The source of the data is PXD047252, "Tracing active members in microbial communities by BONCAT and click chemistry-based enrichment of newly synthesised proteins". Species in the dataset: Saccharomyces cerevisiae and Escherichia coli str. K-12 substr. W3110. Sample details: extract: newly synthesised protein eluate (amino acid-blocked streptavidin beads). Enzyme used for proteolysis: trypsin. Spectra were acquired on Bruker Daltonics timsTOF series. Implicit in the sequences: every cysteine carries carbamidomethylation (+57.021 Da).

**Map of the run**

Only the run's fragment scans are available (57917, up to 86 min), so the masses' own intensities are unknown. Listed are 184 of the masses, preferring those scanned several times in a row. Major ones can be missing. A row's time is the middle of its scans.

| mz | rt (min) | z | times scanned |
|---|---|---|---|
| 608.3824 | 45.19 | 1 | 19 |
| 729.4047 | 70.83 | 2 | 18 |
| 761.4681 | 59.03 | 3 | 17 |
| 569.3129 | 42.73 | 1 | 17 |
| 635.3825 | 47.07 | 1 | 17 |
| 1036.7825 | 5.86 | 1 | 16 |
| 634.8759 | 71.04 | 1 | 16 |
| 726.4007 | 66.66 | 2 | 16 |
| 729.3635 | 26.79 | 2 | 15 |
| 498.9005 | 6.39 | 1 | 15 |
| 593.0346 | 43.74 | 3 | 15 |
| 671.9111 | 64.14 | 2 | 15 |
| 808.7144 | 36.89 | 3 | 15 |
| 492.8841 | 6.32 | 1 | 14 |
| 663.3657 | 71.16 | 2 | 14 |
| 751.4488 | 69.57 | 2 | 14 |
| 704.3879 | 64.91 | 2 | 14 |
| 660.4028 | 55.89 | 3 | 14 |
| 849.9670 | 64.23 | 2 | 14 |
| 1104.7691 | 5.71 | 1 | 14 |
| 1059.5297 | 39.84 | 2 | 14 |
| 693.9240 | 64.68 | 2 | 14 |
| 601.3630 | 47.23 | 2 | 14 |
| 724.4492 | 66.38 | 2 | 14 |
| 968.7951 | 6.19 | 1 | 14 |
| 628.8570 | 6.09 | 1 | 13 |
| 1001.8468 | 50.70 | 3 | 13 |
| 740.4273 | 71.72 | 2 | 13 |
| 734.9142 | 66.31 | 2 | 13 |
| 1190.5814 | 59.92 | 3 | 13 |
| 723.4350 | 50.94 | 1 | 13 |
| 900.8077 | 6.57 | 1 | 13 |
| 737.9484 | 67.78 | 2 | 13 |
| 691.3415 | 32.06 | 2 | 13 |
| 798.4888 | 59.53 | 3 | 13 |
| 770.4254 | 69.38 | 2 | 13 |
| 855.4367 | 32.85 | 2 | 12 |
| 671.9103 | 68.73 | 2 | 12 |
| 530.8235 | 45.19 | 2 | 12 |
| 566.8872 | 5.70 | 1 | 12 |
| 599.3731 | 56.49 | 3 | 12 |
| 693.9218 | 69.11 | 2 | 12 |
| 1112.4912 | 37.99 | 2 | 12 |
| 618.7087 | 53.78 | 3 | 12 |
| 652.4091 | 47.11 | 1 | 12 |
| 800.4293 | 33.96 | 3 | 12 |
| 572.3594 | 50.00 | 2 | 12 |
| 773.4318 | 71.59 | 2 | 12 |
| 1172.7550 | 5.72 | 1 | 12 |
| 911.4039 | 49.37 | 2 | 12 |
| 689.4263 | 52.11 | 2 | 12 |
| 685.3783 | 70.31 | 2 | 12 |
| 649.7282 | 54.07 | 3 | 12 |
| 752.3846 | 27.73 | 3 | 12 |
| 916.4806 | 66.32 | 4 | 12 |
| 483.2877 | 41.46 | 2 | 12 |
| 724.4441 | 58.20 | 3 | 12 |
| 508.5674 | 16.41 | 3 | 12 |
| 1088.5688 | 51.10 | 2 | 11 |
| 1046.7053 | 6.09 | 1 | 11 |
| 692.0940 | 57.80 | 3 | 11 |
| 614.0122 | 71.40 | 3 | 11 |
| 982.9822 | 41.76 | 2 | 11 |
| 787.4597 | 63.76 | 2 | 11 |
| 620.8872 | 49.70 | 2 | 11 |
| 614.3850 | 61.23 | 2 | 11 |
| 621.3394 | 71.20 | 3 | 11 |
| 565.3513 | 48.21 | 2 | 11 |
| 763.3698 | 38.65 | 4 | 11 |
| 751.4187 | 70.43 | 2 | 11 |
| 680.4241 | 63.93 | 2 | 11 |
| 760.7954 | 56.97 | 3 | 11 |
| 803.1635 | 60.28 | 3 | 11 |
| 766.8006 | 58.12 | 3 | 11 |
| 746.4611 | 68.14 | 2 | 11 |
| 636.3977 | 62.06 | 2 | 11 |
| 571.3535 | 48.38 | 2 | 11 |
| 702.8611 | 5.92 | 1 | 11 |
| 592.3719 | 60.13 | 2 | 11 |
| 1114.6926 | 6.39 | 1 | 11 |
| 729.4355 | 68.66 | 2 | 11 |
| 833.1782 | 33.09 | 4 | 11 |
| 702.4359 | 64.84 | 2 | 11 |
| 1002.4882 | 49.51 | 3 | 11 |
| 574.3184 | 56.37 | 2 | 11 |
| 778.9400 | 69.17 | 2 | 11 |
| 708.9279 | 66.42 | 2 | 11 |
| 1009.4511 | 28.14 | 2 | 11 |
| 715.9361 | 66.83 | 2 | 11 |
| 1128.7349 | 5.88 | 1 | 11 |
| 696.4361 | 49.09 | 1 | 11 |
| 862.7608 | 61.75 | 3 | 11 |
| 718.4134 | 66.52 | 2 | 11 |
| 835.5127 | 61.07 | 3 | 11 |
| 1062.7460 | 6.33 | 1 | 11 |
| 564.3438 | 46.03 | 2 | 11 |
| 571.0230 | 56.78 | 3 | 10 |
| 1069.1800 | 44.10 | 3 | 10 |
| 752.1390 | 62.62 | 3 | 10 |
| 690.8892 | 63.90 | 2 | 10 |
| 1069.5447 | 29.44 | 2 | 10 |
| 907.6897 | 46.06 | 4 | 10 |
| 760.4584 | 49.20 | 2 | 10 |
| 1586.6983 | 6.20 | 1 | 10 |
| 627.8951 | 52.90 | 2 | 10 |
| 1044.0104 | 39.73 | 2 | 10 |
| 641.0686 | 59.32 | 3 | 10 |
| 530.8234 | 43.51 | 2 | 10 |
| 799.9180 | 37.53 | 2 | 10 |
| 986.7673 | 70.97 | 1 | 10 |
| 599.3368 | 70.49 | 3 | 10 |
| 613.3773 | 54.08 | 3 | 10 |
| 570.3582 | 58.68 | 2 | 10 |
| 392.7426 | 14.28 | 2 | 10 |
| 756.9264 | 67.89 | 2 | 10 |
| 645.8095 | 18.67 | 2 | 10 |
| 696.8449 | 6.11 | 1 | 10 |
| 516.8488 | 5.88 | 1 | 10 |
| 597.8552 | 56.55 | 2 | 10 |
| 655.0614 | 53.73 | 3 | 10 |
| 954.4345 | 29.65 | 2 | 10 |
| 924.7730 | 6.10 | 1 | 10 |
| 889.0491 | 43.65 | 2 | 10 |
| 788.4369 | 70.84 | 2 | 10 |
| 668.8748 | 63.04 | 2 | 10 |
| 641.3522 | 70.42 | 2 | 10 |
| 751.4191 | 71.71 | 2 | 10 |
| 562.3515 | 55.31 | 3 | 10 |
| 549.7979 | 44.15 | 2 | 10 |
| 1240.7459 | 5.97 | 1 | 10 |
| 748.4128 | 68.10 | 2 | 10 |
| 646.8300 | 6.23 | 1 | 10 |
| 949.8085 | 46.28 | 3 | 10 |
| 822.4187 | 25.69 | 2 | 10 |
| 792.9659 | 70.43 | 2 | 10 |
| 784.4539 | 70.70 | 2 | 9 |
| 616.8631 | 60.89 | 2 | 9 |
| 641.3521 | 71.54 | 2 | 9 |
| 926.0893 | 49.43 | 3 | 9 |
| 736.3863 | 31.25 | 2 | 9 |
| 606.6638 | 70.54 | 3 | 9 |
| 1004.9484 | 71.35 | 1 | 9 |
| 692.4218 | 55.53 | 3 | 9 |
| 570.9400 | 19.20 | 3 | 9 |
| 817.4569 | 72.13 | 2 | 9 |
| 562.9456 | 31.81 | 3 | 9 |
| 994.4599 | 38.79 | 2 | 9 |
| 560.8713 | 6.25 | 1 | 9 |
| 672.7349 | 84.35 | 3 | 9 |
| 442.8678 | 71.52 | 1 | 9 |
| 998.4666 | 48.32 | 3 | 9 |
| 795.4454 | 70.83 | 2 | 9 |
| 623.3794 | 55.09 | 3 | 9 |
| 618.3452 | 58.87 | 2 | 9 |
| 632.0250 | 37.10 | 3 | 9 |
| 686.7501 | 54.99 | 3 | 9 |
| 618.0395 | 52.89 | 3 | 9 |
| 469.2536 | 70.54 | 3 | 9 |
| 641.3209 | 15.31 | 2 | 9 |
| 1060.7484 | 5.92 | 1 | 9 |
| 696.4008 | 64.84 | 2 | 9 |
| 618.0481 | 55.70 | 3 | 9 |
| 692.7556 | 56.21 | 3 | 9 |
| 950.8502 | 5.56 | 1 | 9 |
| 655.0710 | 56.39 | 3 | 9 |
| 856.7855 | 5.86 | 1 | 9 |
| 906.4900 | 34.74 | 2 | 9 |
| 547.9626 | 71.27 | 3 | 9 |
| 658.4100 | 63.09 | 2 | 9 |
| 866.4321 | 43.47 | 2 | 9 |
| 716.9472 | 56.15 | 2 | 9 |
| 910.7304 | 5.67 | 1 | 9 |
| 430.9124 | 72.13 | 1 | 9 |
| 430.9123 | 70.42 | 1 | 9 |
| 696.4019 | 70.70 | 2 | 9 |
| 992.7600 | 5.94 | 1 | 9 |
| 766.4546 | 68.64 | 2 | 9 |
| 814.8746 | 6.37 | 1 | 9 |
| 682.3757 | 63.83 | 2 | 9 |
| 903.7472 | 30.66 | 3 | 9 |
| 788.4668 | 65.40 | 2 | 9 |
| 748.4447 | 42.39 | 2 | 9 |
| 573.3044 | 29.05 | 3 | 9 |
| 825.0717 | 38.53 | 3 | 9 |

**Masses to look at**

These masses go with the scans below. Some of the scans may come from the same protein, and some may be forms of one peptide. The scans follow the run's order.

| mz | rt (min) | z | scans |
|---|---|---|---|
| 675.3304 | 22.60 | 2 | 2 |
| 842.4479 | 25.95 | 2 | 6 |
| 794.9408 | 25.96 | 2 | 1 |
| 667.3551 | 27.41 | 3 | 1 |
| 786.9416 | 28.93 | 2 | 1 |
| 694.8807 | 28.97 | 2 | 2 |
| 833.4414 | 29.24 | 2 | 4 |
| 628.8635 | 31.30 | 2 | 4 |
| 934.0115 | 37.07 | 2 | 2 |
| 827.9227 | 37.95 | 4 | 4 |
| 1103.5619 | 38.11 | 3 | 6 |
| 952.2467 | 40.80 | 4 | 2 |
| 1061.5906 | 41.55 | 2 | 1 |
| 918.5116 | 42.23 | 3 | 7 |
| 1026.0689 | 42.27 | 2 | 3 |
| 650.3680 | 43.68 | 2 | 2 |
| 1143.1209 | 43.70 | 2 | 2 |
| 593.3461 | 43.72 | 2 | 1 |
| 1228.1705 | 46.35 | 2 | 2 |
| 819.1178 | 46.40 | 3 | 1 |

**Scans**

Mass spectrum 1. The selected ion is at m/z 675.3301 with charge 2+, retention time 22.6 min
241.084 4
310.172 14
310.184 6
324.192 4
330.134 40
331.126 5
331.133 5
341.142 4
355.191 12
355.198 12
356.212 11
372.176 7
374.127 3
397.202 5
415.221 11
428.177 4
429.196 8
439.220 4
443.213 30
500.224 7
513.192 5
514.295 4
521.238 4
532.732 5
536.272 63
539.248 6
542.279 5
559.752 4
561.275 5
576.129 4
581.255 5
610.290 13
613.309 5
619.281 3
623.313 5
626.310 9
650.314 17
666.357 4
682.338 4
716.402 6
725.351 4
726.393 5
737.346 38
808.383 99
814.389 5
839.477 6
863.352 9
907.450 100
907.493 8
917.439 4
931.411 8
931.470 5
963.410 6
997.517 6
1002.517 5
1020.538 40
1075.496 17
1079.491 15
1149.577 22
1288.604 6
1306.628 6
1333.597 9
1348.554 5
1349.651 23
Hits:
* AEEIVASNPEKY: 99%
From: Cysteine synthase A (cysK, P0ABK6)
Interpreted peaks: y2 310.17, b3 330.13, int PEK 355.20, int EEI 372.18, a4 415.22, int SNPE 428.18, y3 439.22, b4 443.21, y4 536.27, b5 542.28, b6 613.31, y5 650.31, b7-H2O 682.34, y6 737.35, y7 808.38, b8 814.39, y8 907.45, y9-H2O 1002.52, y9 1020.54, y10 1149.58, precursor 1349.65

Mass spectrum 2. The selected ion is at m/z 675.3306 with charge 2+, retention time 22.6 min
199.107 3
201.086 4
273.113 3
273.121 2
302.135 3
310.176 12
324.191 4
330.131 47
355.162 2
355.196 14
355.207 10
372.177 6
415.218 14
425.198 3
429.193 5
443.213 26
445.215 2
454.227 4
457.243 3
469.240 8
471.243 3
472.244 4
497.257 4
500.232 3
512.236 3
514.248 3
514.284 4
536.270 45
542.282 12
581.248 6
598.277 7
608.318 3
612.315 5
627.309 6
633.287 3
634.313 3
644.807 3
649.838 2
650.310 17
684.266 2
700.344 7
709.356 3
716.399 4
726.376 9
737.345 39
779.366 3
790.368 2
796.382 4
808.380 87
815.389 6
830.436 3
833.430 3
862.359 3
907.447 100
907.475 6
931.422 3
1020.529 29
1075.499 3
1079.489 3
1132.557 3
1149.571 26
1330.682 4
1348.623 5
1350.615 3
The same precursor as scan 1 and at about the same time. Shared peaks include that scan's y2, y4, y5, y6, y7, y8, y9 and y10.
Hits:
* AEEIVASNPEKY: 99%
From: Cysteine synthase A (cysK, P0ABK6)
Interpreted peaks: b2 201.09, a3 302.14, y2 310.18, b3 330.13, int PEK 355.20, int EEI 372.18, a4 415.22, b4-H2O 425.20, b4 443.21, y8^2+ 454.23, int NPEK 469.24, int EEIV 471.24, a5 514.28, y4 536.27, b5 542.28, y5-NH3 633.29, y5 650.31, b7 700.34, y6 737.35, y7-H2O 790.37, b8-H2O 796.38, y7 808.38, y8 907.45, y9 1020.53, y10-NH3 1132.56, y10 1149.57

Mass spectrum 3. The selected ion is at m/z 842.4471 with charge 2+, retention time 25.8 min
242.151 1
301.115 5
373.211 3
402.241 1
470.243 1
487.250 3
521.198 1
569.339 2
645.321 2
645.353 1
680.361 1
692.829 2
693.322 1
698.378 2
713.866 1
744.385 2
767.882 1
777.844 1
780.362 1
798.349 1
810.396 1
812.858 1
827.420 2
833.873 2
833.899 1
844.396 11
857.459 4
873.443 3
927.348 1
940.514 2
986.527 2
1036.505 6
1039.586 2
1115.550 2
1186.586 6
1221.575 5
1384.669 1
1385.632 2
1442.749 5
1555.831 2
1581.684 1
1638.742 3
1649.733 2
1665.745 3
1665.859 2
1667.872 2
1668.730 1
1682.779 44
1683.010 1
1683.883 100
Hits:
* GAIQKAEEIVASNPEK: 99%
From: Cysteine synthase A (cysK, P0ABK6)
Interpreted peaks: b3 242.15, y3 373.21, y4 487.25, b6 569.34, y6 645.32, b7-H2O 680.36, b7 698.38, y7 744.39, b8-NH3 810.40, b8 827.42, y8 857.46, b9 940.51, y9 986.53, b10 1039.59, y10 1115.55, y11 1186.59, y13 1442.75, y14 1555.83, precursor 1683.88

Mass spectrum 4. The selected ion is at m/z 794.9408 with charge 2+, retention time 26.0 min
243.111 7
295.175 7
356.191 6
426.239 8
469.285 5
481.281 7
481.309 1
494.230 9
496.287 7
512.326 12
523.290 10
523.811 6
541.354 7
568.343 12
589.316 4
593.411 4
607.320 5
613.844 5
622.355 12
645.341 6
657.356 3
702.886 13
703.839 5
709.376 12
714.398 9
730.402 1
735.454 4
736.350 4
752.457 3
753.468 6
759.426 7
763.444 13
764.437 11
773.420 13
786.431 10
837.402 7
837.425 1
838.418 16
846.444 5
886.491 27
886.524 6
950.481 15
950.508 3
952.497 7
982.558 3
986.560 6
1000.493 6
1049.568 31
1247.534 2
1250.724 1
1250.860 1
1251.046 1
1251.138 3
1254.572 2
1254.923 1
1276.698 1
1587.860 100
Hits:
* ALGANLVLTEGAKGM[Oxidation]K: 90%
From: Cysteine synthase A (cysK, P0ABK6)
Interpreted peaks: int GAN 243.11, b4-H2O 295.18, int LGAN 356.19, b6-NH3 523.29, y6 607.32, b7-NH3 622.36, y14^2+ 702.89, b8-NH3 735.45, b8 752.46, y15^2+ 759.43, y8-CH4SO 773.42, precursor-NH3^2+ 786.43, y8 837.40, y9 950.51, b10 982.56, y10 1049.57, y12 1276.70

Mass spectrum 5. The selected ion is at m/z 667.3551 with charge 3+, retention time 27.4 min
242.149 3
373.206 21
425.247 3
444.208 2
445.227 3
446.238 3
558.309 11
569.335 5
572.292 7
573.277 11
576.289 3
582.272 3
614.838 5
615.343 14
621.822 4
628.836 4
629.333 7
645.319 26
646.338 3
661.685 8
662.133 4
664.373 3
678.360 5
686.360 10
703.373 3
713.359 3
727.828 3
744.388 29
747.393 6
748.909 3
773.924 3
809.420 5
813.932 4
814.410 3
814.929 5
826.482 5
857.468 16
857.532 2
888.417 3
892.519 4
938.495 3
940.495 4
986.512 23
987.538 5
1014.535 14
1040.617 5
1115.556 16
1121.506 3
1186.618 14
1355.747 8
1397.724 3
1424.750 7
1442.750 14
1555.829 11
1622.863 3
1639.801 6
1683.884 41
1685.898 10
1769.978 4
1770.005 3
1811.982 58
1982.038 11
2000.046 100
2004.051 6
Compared with scan 3, this peptide measures about 316.16 Da heavier. The peaks in common include scan 3's y3, y6, y7, y8, y9, y10, y13 and y14. Moved by the same mass: that scan's b3 to 558.31 (b6 here), b7 to 1014.54 (b10 here), b10 to 1355.75 (b13 here).
Hits:
* GMKGAIQKAEEIVASNPEK: 99%
From: Cysteine synthase A (cysK, P0ABK6)
Interpreted peaks: int IQ 242.15, y3 373.21, b5 445.23, b6 558.31, b11^2+ 572.29, b12^2+ 628.84, y6 645.32, precursor-NH3^3+ 661.69, b13^2+ 678.36, b7 686.36, y13-NH3^2+ 713.36, y7 744.39, y15^2+ 813.93, y8 857.47, y9 986.51, b10 1014.54, y10 1115.56, b13 1355.75, y13-H2O 1424.75, y13 1442.75, y14 1555.83, y16 1683.88, y17 1811.98, precursor 2000.05

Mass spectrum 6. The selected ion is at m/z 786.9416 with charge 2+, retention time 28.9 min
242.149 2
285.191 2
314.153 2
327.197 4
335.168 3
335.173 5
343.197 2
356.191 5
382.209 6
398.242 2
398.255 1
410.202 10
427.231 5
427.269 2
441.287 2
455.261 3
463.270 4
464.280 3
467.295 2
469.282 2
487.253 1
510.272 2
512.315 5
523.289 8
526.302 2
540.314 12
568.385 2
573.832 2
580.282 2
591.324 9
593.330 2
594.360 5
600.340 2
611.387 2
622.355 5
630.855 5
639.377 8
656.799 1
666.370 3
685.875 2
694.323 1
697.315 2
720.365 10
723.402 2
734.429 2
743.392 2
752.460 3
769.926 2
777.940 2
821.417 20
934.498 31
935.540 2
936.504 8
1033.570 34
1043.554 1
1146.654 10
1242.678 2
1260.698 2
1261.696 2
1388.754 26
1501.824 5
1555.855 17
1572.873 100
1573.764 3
Relative to scan 4, the neutral mass is about 16.00 Da lighter. Shared peaks include that scan's b8. Shifted by that mass: that scan's y6 to 591.32, y8 to 821.42, y9 to 934.50, y10 to 1033.57, y12 to 1260.70.
Hits:
* ALGANLVLTEGAKGMK: 99%
From: Cysteine synthase A (cysK, P0ABK6)
Interpreted peaks: b3 242.15, y3 335.17, int LGAN 356.19, int ANLV 398.24, b5-NH3 410.20, b5 427.23, y4 463.27, a6 512.32, b6-NH3 523.29, b6 540.31, y11^2+ 573.83, y6 591.32, a7 611.39, b7-NH3 622.36, y12^2+ 630.86, b7 639.38, y13^2+ 666.37, y14-H2O^2+ 685.88, y7 720.37, b8 752.46, precursor-H2O^2+ 777.94, y8 821.42, y9 934.50, y10 1033.57, y11 1146.65, y12-H2O 1242.68, y12 1260.70, y12 M+1 1261.70, y14 1388.75, y15 1501.82, precursor 1572.87

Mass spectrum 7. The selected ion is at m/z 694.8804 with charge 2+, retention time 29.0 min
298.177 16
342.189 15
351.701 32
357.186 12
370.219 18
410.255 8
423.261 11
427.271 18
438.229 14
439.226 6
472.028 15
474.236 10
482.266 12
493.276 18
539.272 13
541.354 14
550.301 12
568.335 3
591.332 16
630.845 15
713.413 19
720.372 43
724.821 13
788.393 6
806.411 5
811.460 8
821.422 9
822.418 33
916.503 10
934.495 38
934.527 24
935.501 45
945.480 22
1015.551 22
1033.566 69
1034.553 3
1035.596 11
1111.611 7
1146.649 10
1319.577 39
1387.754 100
Compared with scan 6, this peptide measures about 184.12 Da lighter. Recurring here: scan 6's y6, y7, y8, y9, y10, y11 and y12^2+. Shifted by that mass: scan 6's b8 to 568.34 (b6 here).
Hits:
* GANLVLTEGAKGMK: 99%
From: Cysteine synthase A (cysK, P0ABK6)
Interpreted peaks: b5-NH3 438.23, b6 568.34, y6 591.33, y12^2+ 630.85, y7 720.37, y8 821.42, y9-H2O 916.50, y9 934.50, y10-H2O 1015.55, y10 1033.57, b12 1111.61, y11 1146.65

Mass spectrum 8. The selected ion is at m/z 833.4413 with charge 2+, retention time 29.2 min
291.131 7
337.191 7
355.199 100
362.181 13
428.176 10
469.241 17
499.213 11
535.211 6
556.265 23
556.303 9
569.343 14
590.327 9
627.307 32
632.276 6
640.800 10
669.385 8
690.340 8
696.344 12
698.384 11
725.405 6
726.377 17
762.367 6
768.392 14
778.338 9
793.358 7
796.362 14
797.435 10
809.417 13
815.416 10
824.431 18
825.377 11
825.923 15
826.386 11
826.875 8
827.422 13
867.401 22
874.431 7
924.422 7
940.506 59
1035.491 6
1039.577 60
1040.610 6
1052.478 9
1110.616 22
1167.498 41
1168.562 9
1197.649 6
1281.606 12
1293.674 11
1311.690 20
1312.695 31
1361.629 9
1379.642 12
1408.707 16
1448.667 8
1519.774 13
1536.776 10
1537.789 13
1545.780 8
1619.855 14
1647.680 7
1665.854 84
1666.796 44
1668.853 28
Hits:
* GAIQKAEEIVASNPE[Dehydrated]K: 30%
From: Cysteine synthase A (cysK, P0ABK6), if the peptide is right
Interpreted peaks: y3-H2O 337.19, y3 355.20, y4 469.24, y5 556.27, b6 569.34, b12-H2O^2+ 590.33, y6 627.31, b7 698.38, y7 726.38, b8-H2O 809.42, precursor-H2O^2+ 824.43, b8 827.42, b9 940.51, b10 1039.58, b11 1110.62, b12 1197.65, b13-H2O 1293.67, b13 1311.69, b13 M+1 1312.70, b15 1519.77

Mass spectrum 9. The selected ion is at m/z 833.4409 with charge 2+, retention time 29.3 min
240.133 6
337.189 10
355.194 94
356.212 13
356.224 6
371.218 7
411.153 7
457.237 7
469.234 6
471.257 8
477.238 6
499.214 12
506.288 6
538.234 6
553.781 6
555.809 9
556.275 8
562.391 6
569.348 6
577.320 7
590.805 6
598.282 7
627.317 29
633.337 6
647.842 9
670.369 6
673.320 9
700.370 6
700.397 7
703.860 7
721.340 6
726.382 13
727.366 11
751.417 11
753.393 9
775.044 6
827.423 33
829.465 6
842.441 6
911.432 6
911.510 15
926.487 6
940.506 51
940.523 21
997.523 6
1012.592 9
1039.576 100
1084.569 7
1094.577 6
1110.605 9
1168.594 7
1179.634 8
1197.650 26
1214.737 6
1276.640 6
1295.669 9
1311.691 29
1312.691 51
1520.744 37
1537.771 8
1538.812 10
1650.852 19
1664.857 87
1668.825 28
Hits: no confident match

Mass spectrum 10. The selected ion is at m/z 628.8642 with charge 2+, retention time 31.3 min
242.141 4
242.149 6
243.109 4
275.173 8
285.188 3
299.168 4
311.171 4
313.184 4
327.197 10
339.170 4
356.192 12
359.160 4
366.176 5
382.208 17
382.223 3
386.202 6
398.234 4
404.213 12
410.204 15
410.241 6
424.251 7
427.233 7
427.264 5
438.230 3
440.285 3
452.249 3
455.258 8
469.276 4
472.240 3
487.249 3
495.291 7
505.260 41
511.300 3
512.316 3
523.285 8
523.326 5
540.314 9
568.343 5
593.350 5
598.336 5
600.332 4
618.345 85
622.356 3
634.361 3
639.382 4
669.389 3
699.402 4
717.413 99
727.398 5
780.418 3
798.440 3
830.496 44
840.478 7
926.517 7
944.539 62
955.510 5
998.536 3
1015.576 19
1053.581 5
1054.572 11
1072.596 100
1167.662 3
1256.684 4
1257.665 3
Compared with scan 6, the neutral mass is about 316.15 Da lighter. The peaks in common include that scan's b3, b5, b6 and b7. Moved by the same mass: scan 6's y6 to 275.17 (y3 here), y7 to 404.21 (y4 here), y8 to 505.26 (y5 here), y9 to 618.35 (y6 here), y10 to 717.41 (y7 here).
Hits:
* ALGANLVLTEGAK: 99%
From: Cysteine synthase A (cysK, P0ABK6)
Interpreted peaks: b3 242.15, int GAN 243.11, y3 275.17, int ANL 299.17, b4 313.18, int LGAN 356.19, y4-H2O 386.20, y4 404.21, b5-NH3 410.20, b5 427.23, int NLVL 440.29, y5-H2O 487.25, y5 505.26, a6 512.32, b6-NH3 523.29, b6 540.31, y12^2+ 593.35, y6-H2O 600.33, y6 618.35, b7-NH3 622.36, b7 639.38, y7-H2O 699.40, y7 717.41, y8 830.50, y9 944.54, y10 1015.58, y11 1072.60, y12-H2O 1167.66

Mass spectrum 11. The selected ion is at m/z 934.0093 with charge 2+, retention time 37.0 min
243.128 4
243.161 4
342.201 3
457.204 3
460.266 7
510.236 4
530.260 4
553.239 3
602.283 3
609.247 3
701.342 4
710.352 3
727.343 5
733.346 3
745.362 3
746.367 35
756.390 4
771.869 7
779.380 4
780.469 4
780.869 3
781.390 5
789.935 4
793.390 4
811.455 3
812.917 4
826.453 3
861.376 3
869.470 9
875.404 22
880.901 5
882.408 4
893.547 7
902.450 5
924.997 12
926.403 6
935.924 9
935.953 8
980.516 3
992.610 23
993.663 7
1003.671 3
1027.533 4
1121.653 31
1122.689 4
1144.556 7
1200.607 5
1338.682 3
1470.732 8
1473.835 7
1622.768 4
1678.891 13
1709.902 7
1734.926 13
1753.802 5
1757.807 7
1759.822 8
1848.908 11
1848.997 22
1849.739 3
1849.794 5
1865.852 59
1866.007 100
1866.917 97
Hits:
* GVLKPGVELVEPTSGNTGI: 80%
From: Cysteine synthase A (cysK, P0ABK6), if the peptide is right
Interpreted peaks: int VEL 342.20, int PTSGN 457.20, y6-H2O 530.26, y8 746.37, b8 780.47, y9 875.40, b9 893.55, precursor-H2O^2+ 925.00, b10 992.61, b11 1121.65, b17 1678.89

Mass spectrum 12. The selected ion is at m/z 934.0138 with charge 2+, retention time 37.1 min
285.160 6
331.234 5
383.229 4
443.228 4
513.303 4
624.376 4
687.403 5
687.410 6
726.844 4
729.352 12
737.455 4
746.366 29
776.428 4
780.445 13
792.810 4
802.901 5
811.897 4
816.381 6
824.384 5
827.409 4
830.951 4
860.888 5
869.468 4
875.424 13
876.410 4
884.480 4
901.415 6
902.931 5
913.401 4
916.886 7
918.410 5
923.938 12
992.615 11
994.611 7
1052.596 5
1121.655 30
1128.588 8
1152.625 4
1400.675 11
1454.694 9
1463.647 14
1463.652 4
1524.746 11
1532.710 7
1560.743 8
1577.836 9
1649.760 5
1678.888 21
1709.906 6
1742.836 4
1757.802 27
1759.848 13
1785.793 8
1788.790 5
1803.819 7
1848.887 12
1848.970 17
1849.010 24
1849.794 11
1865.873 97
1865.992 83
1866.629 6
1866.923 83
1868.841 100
Hits:
* GVLKPGVELVEPTSGNTGI: 55%
From: Cysteine synthase A (cysK, P0ABK6), if the peptide is right
Interpreted peaks: y5-H2O 443.23, y8-NH3 729.35, y8 746.37, b17-H2O^2+ 830.95, y9 875.42, b10 992.62, b11 1121.66, b16 1577.84, b17 1678.89

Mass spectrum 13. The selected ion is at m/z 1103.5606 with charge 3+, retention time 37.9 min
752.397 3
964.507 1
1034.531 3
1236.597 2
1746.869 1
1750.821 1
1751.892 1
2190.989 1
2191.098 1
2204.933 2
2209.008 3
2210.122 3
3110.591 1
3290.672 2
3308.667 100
Hits:
* AEEIVASNPEKYLLLQQFSNPANPEIHEK: 60%
From: Cysteine synthase A (cysK, P0ABK6), if the peptide is right
Interpreted peaks: y6 752.40, y9 1034.53, y15 1751.89, precursor 3308.67

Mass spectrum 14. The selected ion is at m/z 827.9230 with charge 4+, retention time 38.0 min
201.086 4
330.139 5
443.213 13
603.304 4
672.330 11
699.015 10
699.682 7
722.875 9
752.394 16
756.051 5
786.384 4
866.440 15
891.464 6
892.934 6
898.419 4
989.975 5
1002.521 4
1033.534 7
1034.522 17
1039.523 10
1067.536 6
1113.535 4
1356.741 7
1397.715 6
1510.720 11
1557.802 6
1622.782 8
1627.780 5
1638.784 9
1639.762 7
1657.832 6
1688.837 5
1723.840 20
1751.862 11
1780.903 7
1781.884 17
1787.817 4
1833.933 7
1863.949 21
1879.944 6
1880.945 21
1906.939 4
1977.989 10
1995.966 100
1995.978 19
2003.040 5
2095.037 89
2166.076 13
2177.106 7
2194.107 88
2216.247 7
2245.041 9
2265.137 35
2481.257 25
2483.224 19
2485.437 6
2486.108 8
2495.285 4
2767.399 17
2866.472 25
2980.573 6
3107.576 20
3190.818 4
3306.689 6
Relative to scan 2, this peptide measures about 1959.02 Da heavier. Recurring here: scan 2's b2 and b4. Moved by the same mass: that scan's y4 to 2495.29 (y21 here), y7 to 2767.40 (y24 here), y8 to 2866.47 (y25 here).
Hits:
* AEEIVASNPEKYLLLQQFSNPANPEIHEK: 90%
From: Cysteine synthase A (cysK, P0ABK6)
Interpreted peaks: b2 201.09, b4 443.21, b13^2+ 722.88, y6 752.39, y7 866.44, b16-NH3^2+ 891.46, y9 1034.52, y13 1510.72, b14 1557.80, y14 1638.78, y15 1751.86, y21 2495.29, y24 2767.40, y25 2866.47

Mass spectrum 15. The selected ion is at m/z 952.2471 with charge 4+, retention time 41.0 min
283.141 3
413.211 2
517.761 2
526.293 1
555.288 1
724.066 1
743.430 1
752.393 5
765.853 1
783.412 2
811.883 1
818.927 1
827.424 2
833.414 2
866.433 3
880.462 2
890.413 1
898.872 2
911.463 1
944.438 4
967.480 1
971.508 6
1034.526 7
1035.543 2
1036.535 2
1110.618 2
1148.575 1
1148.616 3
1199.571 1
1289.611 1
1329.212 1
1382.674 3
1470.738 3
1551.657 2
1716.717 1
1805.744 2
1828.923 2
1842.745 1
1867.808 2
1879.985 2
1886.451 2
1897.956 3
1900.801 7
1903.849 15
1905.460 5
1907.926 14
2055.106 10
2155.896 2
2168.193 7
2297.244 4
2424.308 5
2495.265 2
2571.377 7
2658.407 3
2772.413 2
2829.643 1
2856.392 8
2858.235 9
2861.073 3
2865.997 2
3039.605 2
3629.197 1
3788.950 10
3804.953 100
Relative to scan 14, the neutral mass is about 497.30 Da heavier. Recurring here: scan 14's y6, y7, y9 and y21. Shifted by that mass, divided by the ion's charge: that scan's b13^2+ to 971.51 (b18^2+ here), b14 to 2055.11 (b19 here).
Hits:
* GAIQKAEEIVASNPEKYLLLQQFSNPANPEIHEK: 90%
From: Cysteine synthase A (cysK, P0ABK6)
Interpreted peaks: int NPA 283.14, y3 413.21, y9^2+ 517.76, y4 526.29, y6 752.39, b8 827.42, y7 866.43, b18^2+ 971.51, y9 1034.53, b11 1110.62, y10 1148.58, b21^2+ 1148.62, y12 1382.67, b17 1828.92, b19 2055.11, b20 2168.19, b22 2424.31, y21 2495.27, b23 2571.38, b24 2658.41, b25 2772.41

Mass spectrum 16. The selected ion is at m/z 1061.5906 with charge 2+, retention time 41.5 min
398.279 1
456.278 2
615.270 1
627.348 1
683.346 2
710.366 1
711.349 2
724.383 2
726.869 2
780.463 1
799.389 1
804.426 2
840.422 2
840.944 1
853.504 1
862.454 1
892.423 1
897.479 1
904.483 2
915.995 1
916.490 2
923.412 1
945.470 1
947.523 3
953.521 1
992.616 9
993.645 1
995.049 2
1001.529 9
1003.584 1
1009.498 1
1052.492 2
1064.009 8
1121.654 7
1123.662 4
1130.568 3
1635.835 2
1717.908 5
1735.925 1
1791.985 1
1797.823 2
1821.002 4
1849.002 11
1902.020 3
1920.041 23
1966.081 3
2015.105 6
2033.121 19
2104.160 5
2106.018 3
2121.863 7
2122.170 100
Hits:
* GVLKPGVELVEPTSGNTGIALA: 90%
From: Cysteine synthase A (cysK, P0ABK6)
Interpreted peaks: b4 398.28, b8 780.46, y10 904.48, b19-H2O^2+ 916.00, b19-NH3^2+ 916.49, b10 992.62, y11 1001.53, b11 1121.65, y12 1130.57, b18-H2O 1717.91, b18 1735.93, a19 1821.00, b19 1849.00, b20-H2O 1902.02, b20 1920.04, y20 1966.08, b21-H2O 2015.11, b21 2033.12, precursor 2122.17

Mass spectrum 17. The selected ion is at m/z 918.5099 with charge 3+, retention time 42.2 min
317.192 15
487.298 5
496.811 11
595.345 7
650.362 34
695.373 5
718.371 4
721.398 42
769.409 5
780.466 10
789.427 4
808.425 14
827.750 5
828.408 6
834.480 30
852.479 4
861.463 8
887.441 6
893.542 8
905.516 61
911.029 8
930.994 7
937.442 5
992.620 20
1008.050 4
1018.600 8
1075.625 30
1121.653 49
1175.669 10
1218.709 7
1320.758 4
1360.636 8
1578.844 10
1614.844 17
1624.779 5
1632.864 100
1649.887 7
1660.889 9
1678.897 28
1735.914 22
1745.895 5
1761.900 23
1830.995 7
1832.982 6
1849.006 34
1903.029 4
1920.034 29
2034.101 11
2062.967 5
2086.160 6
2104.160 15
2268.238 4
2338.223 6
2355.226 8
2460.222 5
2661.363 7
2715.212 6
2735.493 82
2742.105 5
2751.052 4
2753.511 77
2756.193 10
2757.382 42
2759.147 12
Compared with scan 16, this peptide measures about 631.34 Da heavier. Shared peaks include scan 16's b8, b10, b11, b18, b19 and b20. Moved by the same mass: scan 16's y11 to 1632.86 (y17 here), y12 to 1761.90 (y18 here).
Hits:
* GVLKPGVELVEPTSGNTGIALAYVAAAR: 99%
From: Cysteine synthase A (cysK, P0ABK6)
Interpreted peaks: y3 317.19, y5 487.30, b10^2+ 496.81, int PGVELV 595.35, y6 650.36, b14-NH3^2+ 695.37, y7 721.40, b8 780.47, b16^2+ 789.43, y17-NH3^2+ 808.43, y8 834.48, b9 893.54, y9 905.52, y19^2+ 930.99, b10 992.62, b21-H2O^2+ 1008.05, y10 1018.60, y11 1075.63, b11 1121.65, b12 1218.71, y17-H2O 1614.84, y17 1632.86, b17-H2O 1660.89, b17 1678.90, b18 1735.91, y18 1761.90, b19-H2O 1831.00, b19 1849.01, b20-NH3 1903.03, b20 1920.03, b22-H2O 2086.16, b22 2104.16, y24-H2O 2338.22, precursor 2753.51

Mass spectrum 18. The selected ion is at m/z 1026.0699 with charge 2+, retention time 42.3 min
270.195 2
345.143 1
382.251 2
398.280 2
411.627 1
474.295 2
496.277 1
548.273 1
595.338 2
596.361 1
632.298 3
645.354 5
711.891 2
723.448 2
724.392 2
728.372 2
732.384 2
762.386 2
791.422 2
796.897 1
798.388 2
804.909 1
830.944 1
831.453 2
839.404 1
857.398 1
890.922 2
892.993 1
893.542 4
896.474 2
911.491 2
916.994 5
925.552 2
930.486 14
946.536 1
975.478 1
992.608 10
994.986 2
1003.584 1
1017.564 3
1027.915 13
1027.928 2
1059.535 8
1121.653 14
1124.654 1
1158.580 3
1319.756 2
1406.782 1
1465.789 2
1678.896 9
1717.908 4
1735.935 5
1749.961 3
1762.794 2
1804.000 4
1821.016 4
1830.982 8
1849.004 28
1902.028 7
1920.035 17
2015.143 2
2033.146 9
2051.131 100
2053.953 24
Against scan 16, the neutral mass is about 71.04 Da lighter. The peaks in common include that scan's b4, b10, b11, b18, b19 and b20. Moved by the same mass: scan 16's y11 to 930.49 (y10 here), y12 to 1059.54 (y11 here).
Hits:
* GVLKPGVELVEPTSGNTGIAL: 99%
From: Cysteine synthase A (cysK, P0ABK6)
Interpreted peaks: b4 398.28, y5 474.30, int PGVEL 496.28, y7 645.35, y8 732.38, b17-H2O^2+ 830.94, b17-H2O^2+ M+1 831.45, b9 893.54, y10 930.49, b10 992.61, precursor-NH3^2+ 1017.56, y11 1059.54, b11 1121.65, y12 1158.58, b13 1319.76, b14 1406.78, b17 1678.90, b18-H2O 1717.91, b18 1735.94, a19 1821.02, b19-H2O 1830.98, b19 1849.00, b20-H2O 1902.03, b20 1920.04, precursor 2051.13

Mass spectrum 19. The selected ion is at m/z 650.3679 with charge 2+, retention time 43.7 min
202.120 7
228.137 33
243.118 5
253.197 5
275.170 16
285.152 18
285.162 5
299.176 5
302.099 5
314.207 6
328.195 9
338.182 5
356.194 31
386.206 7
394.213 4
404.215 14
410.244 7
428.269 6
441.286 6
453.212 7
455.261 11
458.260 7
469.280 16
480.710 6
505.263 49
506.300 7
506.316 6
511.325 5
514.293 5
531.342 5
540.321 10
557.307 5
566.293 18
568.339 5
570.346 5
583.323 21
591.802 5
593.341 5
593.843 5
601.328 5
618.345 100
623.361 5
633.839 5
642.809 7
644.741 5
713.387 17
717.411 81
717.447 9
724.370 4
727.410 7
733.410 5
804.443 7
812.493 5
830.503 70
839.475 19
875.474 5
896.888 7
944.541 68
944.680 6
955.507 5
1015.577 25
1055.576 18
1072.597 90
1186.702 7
Relative to scan 10, this peptide measures about 43.01 Da heavier. The peaks in common include that scan's y5, y6, y7, y8, y9, y10, y11 and y12^2+. Shifted by that mass: scan 10's b3 to 285.15, b4 to 356.19, b6 to 583.32.
Hits:
* [Carbamyl]-ALGANLVLTEGAK: 70%
From: Cysteine synthase A (cysK, P0ABK6), if the peptide is right
Interpreted peaks: b2 228.14, y3 275.17, b3 285.15, int VLT 314.21, a4 328.20, b4-H2O 338.18, b4 356.19, y4-H2O 386.21, y4 404.22, b5-NH3 453.21, y5 505.26, b6-NH3 566.29, b6 583.32, y12^2+ 593.34, y12^2+ M+1 593.84, y6-NH3 601.33, y6 618.35, y7 717.41, y8-H2O 812.49, y8 830.50, y9 944.54, y10 1015.58, y11-NH3 1055.58, y11 1072.60

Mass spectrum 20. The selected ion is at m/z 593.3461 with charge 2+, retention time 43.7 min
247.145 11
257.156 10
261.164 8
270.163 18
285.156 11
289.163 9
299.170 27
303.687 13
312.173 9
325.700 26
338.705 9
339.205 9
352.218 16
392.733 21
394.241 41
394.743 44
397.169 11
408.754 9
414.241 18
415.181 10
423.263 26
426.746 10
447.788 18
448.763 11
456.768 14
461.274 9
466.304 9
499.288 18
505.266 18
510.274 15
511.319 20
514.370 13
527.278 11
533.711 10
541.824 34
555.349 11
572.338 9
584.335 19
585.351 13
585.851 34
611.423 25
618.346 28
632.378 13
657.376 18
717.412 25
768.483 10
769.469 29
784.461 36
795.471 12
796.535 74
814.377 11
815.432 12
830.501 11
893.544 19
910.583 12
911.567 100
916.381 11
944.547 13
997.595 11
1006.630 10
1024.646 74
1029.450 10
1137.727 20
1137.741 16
Compared with scan 10, the neutral mass is about 71.04 Da lighter. Recurring here: that scan's y5, y6, y7, y8 and y9.
Hits:
* LGANLVLTEGAK: 85%
From: Cysteine synthase A (cysK, P0ABK6)
Interpreted peaks: y10-H2O^2+ 499.29, y5 505.27, precursor-H2O^2+ 584.34, y6 618.35, y7 717.41, y8 830.50, y9 944.55

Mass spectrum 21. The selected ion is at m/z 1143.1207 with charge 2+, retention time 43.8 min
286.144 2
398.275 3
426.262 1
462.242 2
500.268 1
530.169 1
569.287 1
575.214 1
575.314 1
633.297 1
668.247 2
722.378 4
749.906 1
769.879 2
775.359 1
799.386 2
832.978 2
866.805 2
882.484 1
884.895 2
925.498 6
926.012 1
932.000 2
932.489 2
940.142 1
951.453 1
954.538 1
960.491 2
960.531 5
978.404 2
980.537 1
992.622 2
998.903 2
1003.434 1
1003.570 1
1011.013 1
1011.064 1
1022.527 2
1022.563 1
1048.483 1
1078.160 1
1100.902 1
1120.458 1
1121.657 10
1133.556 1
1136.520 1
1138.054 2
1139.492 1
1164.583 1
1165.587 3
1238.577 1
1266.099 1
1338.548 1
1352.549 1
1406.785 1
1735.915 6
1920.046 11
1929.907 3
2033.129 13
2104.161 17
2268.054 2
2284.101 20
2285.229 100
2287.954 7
Against scan 16, this peptide measures about 163.06 Da heavier. The peaks in common include that scan's b4, b10, b11, b18, b20 and b21. Shifted by that mass: that scan's y11 to 1164.58 (y12 here).
Hits:
* GVLKPGVELVEPTSGNTGIALAY: 90%
From: Cysteine synthase A (cysK, P0ABK6)
Interpreted peaks: b4 398.28, b20^2+ 960.53, b10 992.62, b11 1121.66, y12 1164.58, b14 1406.79, b18 1735.92, b20 1920.05, b21 2033.13, b22 2104.16, precursor 2285.23

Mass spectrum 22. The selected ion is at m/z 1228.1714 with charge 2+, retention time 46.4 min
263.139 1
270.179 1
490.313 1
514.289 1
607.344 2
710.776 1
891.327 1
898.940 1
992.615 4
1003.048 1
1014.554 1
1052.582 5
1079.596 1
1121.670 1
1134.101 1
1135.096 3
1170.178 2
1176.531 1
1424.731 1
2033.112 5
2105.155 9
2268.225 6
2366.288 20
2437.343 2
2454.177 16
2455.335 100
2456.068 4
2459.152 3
Relative to scan 21, this peptide measures about 170.10 Da heavier. Shared peaks include scan 21's b10, b11 and b21.
Hits:
* GVLKPGVELVEPTSGNTGIALAYVA: 90%
From: Cysteine synthase A (cysK, P0ABK6)
Interpreted peaks: b3 270.18, y6 607.34, b10 992.62, b22^2+ 1052.58, b11 1121.67, b23^2+ 1134.10, b21 2033.11, b24 2366.29, precursor 2455.34

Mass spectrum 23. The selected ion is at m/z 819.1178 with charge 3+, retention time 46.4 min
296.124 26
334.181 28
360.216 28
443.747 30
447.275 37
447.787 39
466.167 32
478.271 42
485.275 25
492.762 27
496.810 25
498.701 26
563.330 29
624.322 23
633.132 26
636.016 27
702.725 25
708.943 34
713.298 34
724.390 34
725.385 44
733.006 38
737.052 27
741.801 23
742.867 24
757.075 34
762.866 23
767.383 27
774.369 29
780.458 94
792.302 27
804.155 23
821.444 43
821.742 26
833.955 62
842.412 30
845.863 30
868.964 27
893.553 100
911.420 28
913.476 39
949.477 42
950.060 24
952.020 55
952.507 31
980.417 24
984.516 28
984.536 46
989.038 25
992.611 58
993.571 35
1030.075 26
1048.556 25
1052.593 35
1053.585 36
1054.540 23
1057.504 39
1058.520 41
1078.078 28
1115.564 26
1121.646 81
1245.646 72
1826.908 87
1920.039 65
Same neutral mass as scan 22, at another charge and at about the same time. Recurring here: that scan's b10, b11 and b22^2+.
Hits:
* GVLKPGVELVEPTSGNTGIALAYVA: 90%
From: Cysteine synthase A (cysK, P0ABK6)
Interpreted peaks: b9^2+ 447.28, b10^2+ 496.81, b8 780.46, b9 893.55, b20-NH3^2+ 952.02, b10 992.61, b22^2+ 1052.59, b11 1121.65, b20 1920.04

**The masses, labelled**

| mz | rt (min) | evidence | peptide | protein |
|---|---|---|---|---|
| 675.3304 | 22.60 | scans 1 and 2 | AEEIVASNPEKY | cysK |
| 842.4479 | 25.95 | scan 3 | GAIQKAEEIVASNPEK | cysK |
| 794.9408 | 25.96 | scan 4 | ALGANLVLTEGAKGM[Oxidation]K | cysK |
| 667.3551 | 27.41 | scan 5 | GMKGAIQKAEEIVASNPEK | cysK |
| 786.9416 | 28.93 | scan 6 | ALGANLVLTEGAKGMK | cysK |
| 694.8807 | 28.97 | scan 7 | GANLVLTEGAKGMK | cysK |
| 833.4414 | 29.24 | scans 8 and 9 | GAIQKAEEIVASNPE[Dehydrated]K (only a guess) | cysK, if the peptide is right |
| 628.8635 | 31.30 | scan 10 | ALGANLVLTEGAK | cysK |
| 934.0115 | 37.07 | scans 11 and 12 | GVLKPGVELVEPTSGNTGI (uncertain) | cysK, if the peptide is right |
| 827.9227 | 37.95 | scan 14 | AEEIVASNPEKYLLLQQFSNPANPEIHEK | cysK |
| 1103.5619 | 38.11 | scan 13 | AEEIVASNPEKYLLLQQFSNPANPEIHEK (uncertain) | cysK, if the peptide is right |
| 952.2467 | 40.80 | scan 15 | GAIQKAEEIVASNPEKYLLLQQFSNPANPEIHEK | cysK |
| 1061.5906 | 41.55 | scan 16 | GVLKPGVELVEPTSGNTGIALA | cysK |
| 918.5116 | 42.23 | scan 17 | GVLKPGVELVEPTSGNTGIALAYVAAAR | cysK |
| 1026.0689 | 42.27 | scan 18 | GVLKPGVELVEPTSGNTGIAL | cysK |
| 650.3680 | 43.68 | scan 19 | [Carbamyl]-ALGANLVLTEGAK (uncertain) | cysK, if the peptide is right |
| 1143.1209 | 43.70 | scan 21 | GVLKPGVELVEPTSGNTGIALAY | cysK |
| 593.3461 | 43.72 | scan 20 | LGANLVLTEGAK | cysK |
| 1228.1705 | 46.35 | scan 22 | GVLKPGVELVEPTSGNTGIALAYVA | cysK |
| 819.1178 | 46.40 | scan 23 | GVLKPGVELVEPTSGNTGIALAYVA | cysK |

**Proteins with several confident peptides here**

- Scans 1, 2, 3, 4, 5, 6, 7, 10, 14, 15, 16, 17, 18, 20, 21, 22 and 23: 14 peptides of Cysteine synthase A (cysK, P0ABK6). These scans cover residues 57-84 and 106-155 of its 323 residues. Scans 8, 11, 12, 13 and 19 may belong here too.